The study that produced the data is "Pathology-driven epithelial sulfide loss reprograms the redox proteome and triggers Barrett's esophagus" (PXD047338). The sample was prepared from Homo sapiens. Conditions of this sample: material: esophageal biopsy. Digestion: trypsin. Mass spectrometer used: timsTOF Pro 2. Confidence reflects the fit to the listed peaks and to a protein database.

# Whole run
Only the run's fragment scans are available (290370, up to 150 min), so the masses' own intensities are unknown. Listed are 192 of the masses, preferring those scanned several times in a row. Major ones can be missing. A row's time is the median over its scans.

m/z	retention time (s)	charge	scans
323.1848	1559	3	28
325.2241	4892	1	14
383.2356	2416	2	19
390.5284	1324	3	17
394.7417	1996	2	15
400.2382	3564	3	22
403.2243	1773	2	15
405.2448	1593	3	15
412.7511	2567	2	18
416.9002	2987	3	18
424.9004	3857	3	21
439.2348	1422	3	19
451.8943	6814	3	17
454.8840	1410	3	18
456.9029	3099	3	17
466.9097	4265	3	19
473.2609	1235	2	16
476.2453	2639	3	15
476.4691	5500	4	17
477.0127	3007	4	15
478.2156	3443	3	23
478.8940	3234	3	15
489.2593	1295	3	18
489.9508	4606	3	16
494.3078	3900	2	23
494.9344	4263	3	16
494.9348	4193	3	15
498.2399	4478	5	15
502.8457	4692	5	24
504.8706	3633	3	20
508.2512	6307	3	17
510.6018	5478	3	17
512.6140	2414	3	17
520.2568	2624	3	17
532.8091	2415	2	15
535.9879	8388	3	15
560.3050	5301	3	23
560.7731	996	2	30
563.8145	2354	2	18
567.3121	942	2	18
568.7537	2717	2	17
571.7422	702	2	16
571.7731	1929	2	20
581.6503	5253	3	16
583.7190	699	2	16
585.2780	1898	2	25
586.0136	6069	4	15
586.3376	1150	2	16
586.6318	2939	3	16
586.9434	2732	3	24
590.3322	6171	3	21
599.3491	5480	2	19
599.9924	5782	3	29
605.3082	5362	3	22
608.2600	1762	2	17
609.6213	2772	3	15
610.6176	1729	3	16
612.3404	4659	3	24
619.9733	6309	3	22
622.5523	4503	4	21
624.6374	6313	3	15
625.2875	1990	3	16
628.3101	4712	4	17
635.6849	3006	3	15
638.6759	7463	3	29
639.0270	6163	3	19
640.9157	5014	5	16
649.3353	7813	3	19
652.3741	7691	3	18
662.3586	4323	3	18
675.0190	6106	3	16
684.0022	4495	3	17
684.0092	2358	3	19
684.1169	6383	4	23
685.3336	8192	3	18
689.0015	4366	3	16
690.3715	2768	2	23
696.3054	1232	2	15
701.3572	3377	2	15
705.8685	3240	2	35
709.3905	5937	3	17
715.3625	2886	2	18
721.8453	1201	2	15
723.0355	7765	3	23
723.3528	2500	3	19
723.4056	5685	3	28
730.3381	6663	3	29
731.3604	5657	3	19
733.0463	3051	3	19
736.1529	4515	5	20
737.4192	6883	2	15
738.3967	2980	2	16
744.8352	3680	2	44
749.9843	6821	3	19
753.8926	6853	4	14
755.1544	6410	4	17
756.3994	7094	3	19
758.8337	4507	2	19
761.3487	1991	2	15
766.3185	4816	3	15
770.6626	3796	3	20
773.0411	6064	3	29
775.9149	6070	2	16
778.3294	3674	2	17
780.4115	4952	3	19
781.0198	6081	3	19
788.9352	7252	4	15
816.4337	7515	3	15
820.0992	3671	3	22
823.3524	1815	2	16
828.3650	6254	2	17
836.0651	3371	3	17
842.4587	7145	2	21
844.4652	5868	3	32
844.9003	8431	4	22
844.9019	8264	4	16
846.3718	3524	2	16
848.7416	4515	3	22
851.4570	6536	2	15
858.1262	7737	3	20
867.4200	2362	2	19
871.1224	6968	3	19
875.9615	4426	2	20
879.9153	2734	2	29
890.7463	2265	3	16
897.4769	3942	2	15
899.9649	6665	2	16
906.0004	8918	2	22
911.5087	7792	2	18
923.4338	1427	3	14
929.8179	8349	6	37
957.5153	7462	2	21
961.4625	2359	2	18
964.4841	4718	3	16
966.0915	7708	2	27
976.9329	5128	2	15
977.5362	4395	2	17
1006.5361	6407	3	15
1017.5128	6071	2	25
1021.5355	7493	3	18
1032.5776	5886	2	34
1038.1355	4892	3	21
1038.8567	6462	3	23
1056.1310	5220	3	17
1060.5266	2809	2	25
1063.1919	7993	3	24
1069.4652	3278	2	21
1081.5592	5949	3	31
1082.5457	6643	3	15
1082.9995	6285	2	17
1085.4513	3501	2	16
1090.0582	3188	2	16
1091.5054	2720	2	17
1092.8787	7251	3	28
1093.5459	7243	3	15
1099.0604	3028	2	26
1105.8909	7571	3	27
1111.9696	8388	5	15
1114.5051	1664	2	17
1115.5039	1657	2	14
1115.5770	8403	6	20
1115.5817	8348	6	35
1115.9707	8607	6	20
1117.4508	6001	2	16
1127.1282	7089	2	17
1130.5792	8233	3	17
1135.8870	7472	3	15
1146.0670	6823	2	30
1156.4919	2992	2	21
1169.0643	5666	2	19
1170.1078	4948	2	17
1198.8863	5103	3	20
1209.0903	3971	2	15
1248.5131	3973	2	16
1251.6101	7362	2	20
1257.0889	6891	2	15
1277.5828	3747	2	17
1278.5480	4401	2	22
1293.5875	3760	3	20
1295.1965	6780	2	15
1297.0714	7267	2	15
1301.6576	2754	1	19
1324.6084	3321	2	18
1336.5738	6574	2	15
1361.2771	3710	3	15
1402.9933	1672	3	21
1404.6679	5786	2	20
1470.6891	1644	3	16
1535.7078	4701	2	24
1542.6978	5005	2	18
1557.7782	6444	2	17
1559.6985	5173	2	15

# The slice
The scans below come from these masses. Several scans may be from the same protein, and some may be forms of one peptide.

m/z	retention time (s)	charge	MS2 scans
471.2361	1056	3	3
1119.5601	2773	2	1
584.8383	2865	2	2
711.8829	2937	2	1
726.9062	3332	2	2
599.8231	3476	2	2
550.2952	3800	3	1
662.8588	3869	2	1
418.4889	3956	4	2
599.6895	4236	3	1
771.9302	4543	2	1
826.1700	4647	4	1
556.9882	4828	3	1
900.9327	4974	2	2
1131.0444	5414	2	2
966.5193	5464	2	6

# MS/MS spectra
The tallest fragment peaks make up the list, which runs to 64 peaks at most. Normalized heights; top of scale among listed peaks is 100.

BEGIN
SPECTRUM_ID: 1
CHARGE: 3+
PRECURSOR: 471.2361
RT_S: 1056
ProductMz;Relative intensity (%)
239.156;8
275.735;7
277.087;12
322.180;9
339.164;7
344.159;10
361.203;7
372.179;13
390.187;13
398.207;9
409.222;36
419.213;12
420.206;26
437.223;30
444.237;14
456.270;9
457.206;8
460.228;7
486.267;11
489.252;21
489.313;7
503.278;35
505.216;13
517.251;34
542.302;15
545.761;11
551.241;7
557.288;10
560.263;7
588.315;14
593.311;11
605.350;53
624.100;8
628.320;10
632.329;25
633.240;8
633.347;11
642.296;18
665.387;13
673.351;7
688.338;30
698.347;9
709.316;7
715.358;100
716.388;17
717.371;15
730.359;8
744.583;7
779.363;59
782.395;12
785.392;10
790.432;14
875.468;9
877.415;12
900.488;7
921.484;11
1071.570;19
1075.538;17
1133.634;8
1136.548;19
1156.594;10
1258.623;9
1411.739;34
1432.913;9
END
Ion assignments:
715.358,y6-CH4SO
779.363,y6
605.350,a6
503.278,y4
517.251,b5-NH3
437.223,b4
420.206,b4-NH3
632.329,y5
1136.548,b10
716.388,b7-CH4SO
390.187,y6++
419.213,b4-H2O
633.347,b6
560.263,b10-NH3++
Top candidate: HGKNPVM(+15.99)ELNEK (prob. 90%)
Source protein: Interleukin enhancer-binding factor 3 (ILF3, Q12906)

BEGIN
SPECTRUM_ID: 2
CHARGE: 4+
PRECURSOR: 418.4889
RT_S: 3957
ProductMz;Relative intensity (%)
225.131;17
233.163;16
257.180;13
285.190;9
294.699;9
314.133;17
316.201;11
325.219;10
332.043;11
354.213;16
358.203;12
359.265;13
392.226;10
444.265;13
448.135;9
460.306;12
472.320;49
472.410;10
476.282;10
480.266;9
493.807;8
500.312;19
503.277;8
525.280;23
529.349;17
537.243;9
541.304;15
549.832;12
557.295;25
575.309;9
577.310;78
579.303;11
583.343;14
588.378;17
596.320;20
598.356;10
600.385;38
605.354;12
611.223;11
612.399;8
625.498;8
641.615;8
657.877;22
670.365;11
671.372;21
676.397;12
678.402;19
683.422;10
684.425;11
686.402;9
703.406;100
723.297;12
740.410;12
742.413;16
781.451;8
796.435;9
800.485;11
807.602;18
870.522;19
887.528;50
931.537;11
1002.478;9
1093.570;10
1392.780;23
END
Ion assignments:
703.406,y6
887.528,y8
1392.780,y13-H2O
500.312,y4-NH3
314.133,int(PDT)
588.378,y5
233.163,a2
444.265,y8++
294.699,y5++
Top candidate: LFPDTPLALDANKKK (prob. 60%)
Source protein: Interleukin enhancer-binding factor 3 (ILF3, Q12906), if the peptide is right

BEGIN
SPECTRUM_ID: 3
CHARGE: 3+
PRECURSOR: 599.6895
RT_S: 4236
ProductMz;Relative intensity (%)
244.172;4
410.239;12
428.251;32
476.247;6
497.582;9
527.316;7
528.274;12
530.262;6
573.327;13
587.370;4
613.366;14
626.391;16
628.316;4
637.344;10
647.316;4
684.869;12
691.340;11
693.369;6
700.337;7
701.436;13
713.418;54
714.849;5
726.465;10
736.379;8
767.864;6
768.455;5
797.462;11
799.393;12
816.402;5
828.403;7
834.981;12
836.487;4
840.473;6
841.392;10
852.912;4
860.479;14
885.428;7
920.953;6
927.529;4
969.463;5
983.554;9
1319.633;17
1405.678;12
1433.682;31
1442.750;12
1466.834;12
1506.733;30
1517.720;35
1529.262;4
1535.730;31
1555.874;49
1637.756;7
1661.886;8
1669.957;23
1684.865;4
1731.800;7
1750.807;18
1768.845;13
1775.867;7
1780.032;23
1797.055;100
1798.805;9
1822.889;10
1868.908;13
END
Ion assignments:
1797.055,prec
1555.874,y14
428.251,y4-NH3
613.366,b6
701.436,y6
573.327,y5
684.869,y12-NH3++
1466.834,b13
834.981,y15++
726.465,b7
983.554,b9
527.316,y9-H2O++
836.487,b8-H2O
Top candidate: KLGINSLQELKQNIAK (prob. 99%)
Source protein: Tumor protein D52 (TPD52, P55327)

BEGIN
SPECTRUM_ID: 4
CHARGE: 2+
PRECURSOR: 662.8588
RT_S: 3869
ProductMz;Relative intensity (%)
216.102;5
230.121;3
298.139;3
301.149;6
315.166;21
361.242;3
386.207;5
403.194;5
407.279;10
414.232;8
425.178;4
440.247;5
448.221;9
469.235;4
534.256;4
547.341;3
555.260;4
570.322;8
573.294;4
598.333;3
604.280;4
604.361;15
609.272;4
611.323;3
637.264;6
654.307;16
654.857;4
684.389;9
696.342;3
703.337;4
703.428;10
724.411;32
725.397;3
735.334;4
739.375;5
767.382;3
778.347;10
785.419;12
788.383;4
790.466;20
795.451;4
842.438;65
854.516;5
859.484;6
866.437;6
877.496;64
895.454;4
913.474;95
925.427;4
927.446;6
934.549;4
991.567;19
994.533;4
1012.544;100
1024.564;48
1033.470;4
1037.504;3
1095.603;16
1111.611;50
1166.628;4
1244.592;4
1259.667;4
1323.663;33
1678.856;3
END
Ion assignments:
877.496,y9
1024.564,y10
790.466,y8
1095.603,y11
604.361,y6
703.428,y7
448.221,b5
859.484,y9-H2O
301.149,b4
604.280,b7-H2O
703.337,b8-H2O
1166.628,y12
547.341,y5
361.242,y3
Top candidate: ASAAFSSVGSVITK (prob. 99%)
Source protein: Tumor protein D52 (TPD52, P55327)
Likely interfering peptide: SQVVAGTNYFIK (2+, m/z 663.86): b3 315.166, b4 414.232, y4 570.322, y6 785.419, y7 842.438, y8 913.474, y9 1012.544, y10 1111.611

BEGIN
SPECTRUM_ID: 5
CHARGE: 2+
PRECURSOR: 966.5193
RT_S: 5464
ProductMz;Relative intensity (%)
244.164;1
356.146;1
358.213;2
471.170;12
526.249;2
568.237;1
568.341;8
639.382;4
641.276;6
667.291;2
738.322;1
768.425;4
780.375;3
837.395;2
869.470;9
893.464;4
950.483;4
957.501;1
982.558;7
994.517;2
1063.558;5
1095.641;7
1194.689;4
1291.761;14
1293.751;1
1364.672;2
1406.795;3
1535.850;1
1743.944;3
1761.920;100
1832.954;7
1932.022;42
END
Ion assignments:
1932.022,prec
869.470,y7
982.558,y8
1095.641,y9
1063.558,b8
950.483,b7
893.464,b14++
837.395,b6
957.501,prec-H2O++
Top candidate: WS(+79.97)KILELLRHMVAQK (prob. 55%)
Source protein: Small ribosomal subunit protein mS39 (PTCD3, Q96EY7), if the peptide is right

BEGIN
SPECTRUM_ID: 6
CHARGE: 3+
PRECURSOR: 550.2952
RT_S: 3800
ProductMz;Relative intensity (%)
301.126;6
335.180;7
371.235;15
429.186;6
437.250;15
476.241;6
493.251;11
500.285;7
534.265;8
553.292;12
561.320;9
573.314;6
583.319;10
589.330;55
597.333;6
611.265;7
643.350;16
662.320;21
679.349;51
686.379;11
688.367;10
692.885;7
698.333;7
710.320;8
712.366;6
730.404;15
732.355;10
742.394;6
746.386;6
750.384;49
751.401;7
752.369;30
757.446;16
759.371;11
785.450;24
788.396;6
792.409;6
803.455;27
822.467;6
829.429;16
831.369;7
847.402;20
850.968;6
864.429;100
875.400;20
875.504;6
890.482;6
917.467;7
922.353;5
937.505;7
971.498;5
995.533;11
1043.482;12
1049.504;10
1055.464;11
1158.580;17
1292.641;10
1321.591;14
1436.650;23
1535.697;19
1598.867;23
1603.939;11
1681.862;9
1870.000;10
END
Ion assignments:
864.429,y7
589.330,b5
679.349,y5
750.384,y6
785.450,b7
662.320,y5-NH3
847.402,y7-NH3
437.250,y3
686.379,b6
534.265,y4-NH3
335.180,b6-NH3++
476.241,b4
Top candidate: AFKELPVNAQNYVR (prob. 99%)
Source protein: Adenylosuccinate synthetase isozyme 2 (ADSS2, P30520)

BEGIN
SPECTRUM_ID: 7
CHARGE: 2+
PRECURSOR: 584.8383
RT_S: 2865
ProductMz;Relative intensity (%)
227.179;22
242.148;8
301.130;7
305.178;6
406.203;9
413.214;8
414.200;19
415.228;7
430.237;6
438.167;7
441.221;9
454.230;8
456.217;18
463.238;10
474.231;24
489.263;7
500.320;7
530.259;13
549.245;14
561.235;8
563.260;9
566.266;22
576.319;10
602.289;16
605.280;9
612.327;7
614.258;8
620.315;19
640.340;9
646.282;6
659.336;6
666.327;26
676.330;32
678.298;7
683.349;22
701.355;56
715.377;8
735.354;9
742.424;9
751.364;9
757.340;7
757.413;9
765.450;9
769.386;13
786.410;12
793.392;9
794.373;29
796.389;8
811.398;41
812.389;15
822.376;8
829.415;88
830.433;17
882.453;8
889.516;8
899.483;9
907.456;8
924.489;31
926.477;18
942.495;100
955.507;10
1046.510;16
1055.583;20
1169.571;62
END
Ion assignments:
942.495,y7
829.415,y6
811.398,y6-H2O
924.489,y7-H2O
227.179,b2
1055.583,y8
456.217,y3
812.389,y6-NH3
576.319,prec-NH3++
463.238,y7-NH3++
406.203,y6-H2O++
489.263,b8-NH3++
Top candidate: LIIPIYEKR, carrying an aluminium ion in place of three protons (+23.958 Da) at an undetermined site (prob. 90%)
Source protein: Dedicator of cytokinesis protein 9 (DOCK9, Q9BZ29)

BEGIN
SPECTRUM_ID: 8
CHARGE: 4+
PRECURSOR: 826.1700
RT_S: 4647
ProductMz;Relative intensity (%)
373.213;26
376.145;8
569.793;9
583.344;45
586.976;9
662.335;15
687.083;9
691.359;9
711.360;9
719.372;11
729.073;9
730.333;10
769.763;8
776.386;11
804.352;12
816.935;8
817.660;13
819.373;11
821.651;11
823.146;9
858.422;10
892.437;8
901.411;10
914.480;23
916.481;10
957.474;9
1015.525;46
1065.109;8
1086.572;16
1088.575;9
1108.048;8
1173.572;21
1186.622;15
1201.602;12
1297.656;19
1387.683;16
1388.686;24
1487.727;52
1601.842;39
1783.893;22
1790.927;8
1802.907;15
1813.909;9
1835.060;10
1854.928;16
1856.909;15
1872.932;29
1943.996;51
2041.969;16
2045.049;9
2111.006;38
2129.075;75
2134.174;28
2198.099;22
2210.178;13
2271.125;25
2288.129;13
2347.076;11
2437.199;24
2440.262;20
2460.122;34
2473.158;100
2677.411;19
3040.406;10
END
Ion assignments:
2129.075,b23
1487.727,b16
1943.996,b21
1015.525,y9
583.344,y5
1872.932,b20
373.213,y3
1388.686,b15
914.480,y8
2198.099,b24-H2O
1783.893,b19-H2O
1854.928,b20-H2O
1086.572,y10
821.651,prec-H2O++++
892.437,b19-H2O++
Top candidate: SKVGGTKPAGGDFGEVLNSAANASATTTEPLPEK (prob. 90%)
Source protein: Tumor protein D52 (TPD52, P55327)

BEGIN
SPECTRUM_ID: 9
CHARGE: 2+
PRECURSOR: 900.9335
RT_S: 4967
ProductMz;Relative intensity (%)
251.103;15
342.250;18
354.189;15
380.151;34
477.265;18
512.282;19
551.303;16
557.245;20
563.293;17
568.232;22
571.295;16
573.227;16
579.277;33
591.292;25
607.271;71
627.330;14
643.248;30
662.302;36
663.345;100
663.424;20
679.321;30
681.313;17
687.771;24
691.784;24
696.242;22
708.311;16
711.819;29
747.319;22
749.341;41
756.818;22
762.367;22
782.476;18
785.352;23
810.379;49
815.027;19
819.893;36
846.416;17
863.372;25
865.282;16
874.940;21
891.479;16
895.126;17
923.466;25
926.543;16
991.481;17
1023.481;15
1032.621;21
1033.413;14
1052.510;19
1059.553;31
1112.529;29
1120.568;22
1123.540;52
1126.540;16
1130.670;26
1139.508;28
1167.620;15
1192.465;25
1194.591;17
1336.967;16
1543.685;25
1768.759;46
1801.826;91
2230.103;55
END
Ion assignments:
663.345,y5
607.271,b5
1123.540,y9
810.379,y6
749.341,b7
380.151,b3
579.277,a5
1059.553,y9-CH4SO
923.466,y7
1052.510,y8
991.481,b9
1194.591,y10
251.103,b2
Top candidate: SYENLAAEIM(+15.99)PVEYR (prob. 99%)
Source protein: Protein Hook homolog 1 (HOOK1, Q9UJC3)

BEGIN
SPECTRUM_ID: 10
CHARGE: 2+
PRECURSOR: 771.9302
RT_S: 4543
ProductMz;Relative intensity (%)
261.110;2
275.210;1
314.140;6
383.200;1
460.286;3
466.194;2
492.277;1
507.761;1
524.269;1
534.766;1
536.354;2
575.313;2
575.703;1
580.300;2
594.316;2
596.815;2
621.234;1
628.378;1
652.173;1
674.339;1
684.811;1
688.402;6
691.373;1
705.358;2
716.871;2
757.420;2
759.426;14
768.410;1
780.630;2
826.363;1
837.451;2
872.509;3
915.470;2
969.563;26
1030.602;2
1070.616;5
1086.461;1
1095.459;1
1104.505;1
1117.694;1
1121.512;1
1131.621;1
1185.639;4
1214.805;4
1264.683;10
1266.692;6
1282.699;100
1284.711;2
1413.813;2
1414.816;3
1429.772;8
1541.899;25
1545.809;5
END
Ion assignments:
1282.699,y12
969.563,y9
759.426,y7
1264.683,y12-H2O
1429.772,y13
688.402,y6
1070.616,y10
1185.639,y11
460.286,y4
872.509,y8
575.313,y5
837.451,b8-H2O
275.210,y2
524.269,int(PDTPL)
Top candidate: LFPDTPLALDANKK (prob. 99%)
Source protein: Interleukin enhancer-binding factor 3 (ILF3, Q12906)

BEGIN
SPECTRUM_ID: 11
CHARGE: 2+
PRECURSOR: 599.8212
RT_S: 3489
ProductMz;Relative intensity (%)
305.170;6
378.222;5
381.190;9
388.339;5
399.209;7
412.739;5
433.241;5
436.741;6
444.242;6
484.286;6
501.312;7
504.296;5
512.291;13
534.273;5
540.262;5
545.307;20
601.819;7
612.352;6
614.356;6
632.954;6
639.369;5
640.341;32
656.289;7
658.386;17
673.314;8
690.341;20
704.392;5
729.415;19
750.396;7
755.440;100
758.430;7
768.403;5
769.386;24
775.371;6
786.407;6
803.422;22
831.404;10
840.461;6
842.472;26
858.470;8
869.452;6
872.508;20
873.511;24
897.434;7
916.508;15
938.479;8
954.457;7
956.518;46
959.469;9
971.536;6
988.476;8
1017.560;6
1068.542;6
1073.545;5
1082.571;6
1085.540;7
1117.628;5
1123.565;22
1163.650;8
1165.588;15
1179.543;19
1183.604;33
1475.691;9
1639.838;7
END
Ion assignments:
755.440,y7
956.518,y9
842.472,y8
545.307,y5
658.386,y6
1085.540,y10
1068.542,y10-NH3
412.739,y8-H2O++
378.222,y7++
534.273,y10-H2O++
Top candidate: LENSPLGEALR (prob. 99%)
Source protein: OCIA domain-containing protein 1 (OCIAD1, Q9NX40)

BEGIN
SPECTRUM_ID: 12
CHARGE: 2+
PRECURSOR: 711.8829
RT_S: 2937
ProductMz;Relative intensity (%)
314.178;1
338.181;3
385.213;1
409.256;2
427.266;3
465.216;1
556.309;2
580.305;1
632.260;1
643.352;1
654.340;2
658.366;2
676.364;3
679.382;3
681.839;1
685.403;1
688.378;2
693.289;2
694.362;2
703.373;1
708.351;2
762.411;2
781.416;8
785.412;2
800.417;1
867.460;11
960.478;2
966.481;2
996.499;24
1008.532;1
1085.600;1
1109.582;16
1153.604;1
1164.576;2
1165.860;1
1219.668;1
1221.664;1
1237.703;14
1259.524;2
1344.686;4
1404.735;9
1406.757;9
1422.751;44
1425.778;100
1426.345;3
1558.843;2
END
Ion assignments:
1422.751,prec
996.499,y8
1109.582,y9
1237.703,y10
867.460,y7
427.266,b4
676.364,y11++
679.382,y5
338.181,y2
409.256,b4-H2O
556.309,b5
762.411,y6-H2O
580.305,y4
1085.600,b10
643.352,b6
1219.668,y10-H2O
314.178,b3
703.373,prec-NH3++
Top candidate: ANKLESTVEIYR (prob. 99%)
Source protein: Protein Hook homolog 1 (HOOK1, Q9UJC3)

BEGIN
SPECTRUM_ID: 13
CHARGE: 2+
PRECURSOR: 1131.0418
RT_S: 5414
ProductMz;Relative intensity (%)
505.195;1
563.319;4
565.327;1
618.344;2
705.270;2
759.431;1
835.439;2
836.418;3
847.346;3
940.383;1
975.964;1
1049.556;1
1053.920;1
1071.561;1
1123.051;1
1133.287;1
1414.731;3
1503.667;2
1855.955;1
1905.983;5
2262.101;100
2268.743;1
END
Ion assignments:
1414.731,y13
847.346,b8
618.344,y6
705.270,b6
505.195,b4
1855.955,y18
Top candidate: M(+15.99)EEVAEAAPQELDTIALASEK (prob. 90%)
Source protein: Pseudouridylate synthase RPUSD2 (RPUSD2, Q8IZ73)

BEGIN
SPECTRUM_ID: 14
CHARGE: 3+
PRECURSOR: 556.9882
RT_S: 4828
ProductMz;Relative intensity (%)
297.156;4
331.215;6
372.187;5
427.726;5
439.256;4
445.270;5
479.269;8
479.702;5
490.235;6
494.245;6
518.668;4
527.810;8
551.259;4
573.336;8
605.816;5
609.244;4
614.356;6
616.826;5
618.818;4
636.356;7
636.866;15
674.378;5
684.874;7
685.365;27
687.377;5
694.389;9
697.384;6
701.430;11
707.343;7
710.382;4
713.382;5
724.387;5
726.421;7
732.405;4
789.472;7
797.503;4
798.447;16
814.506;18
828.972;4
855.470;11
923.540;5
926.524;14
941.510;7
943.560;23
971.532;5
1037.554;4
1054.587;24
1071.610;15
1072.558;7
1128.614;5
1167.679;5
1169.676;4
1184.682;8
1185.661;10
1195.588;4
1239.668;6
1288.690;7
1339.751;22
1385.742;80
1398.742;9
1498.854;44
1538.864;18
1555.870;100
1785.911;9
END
Relative to scan 3, this peptide measures about 128.10 Da lighter. Shared peaks include scan 3's y5, y6 and y14. Shifted by that mass: that scan's b9 to 855.470 (b8 here).
Ion assignments:
1555.870,y14
1498.854,y13
1054.587,y9-NH3
943.560,y8
1538.864,y14-NH3
814.506,y7
1071.610,y9
926.524,y8-NH3
701.430,y6
855.470,b8
1184.682,y10
573.336,y5
726.421,b7
684.874,y12-NH3++
1167.679,y10-NH3
445.270,y4
372.187,int(GINS)
797.503,y7-NH3
Top candidate: LGINSLQELKQNIAK (prob. 99%)
Source protein: Tumor protein D52 (TPD52, P55327)

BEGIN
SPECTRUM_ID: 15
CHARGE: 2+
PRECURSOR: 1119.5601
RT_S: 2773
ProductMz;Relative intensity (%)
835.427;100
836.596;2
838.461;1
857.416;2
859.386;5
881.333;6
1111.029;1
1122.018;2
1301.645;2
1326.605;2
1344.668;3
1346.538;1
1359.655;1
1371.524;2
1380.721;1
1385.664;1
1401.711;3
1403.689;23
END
Ion assignments: none
Top candidate: no reliable match

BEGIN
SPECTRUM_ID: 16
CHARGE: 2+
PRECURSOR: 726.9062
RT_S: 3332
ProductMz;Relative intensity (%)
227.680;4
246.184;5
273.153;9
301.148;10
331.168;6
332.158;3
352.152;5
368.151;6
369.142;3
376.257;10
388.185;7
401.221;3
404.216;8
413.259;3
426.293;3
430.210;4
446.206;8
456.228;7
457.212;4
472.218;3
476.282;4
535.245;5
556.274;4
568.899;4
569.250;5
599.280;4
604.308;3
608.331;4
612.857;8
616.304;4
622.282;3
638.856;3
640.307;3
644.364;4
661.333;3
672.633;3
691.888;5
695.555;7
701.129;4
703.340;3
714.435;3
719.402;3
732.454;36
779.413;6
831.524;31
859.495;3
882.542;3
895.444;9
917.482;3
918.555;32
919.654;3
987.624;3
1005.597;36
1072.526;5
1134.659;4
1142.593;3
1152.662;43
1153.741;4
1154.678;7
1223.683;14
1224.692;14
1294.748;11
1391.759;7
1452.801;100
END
Compared with scan 4, the neutral mass is about 128.09 Da heavier. Recurring here: scan 4's b4. Moved by the same mass: scan 4's y6 to 732.454 (y7 here), y7 to 831.524 (y8 here), y8 to 918.555 (y9 here), y9 to 1005.597 (y10 here), y10 to 1152.662 (y11 here).
Ion assignments:
1452.801,prec
1152.662,y11
732.454,y7
1005.597,y10
918.555,y9
831.524,y8
1224.692,y12 isotope
1223.683,y12
1294.748,y13
376.257,y3
301.148,b4
273.153,a4
535.245,b6
430.210,b5-H2O
1134.659,y11-H2O
714.435,y7-H2O
622.282,b7
638.856,y13-H2O++
703.340,b8-H2O
Top candidate: ASAAFSSVGSVITKK (prob. 99%)
Source protein: Tumor protein D52 (TPD52, P55327)

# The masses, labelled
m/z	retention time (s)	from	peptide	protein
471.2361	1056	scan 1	HGKNPVM(+15.99)ELNEK	ILF3
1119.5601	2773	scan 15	no label	-
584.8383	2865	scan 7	LIIPIYEKR + an aluminium ion in place of three protons (+23.958 Da) (site open)	DOCK9
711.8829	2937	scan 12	ANKLESTVEIYR	HOOK1
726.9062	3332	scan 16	ASAAFSSVGSVITKK	TPD52
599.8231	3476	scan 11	LENSPLGEALR	OCIAD1
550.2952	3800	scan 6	AFKELPVNAQNYVR	ADSS2
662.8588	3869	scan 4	ASAAFSSVGSVITK	TPD52
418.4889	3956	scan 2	LFPDTPLALDANKKK (uncertain)	ILF3, if the peptide is right
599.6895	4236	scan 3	KLGINSLQELKQNIAK	TPD52
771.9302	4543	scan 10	LFPDTPLALDANKK	ILF3
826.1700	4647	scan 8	SKVGGTKPAGGDFGEVLNSAANASATTTEPLPEK	TPD52
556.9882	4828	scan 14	LGINSLQELKQNIAK	TPD52
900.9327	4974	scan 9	SYENLAAEIM(+15.99)PVEYR	HOOK1
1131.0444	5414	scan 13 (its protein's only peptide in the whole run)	M(+15.99)EEVAEAAPQELDTIALASEK	RPUSD2 (rests on one peptide)
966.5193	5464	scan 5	WS(+79.97)KILELLRHMVAQK (uncertain)	PTCD3, if the peptide is right

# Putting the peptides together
- Scans 1 and 10: 2 peptides of Interleukin enhancer-binding factor 3 (ILF3, Q12906). These scans cover residues 524-535 and 588-601 of its 894 residues. Scan 2 may belong here too.
- Scans 3, 4, 8, 14 and 16: 5 peptides of Tumor protein D52 (TPD52, P55327). These scans cover residues 110-125, 150-164 and 186-219 of its 224 residues.
- Scans 9 and 12: 2 peptides of Protein Hook homolog 1 (HOOK1, Q9UJC3). These scans cover residues 316-327 and 450-464 of its 728 residues.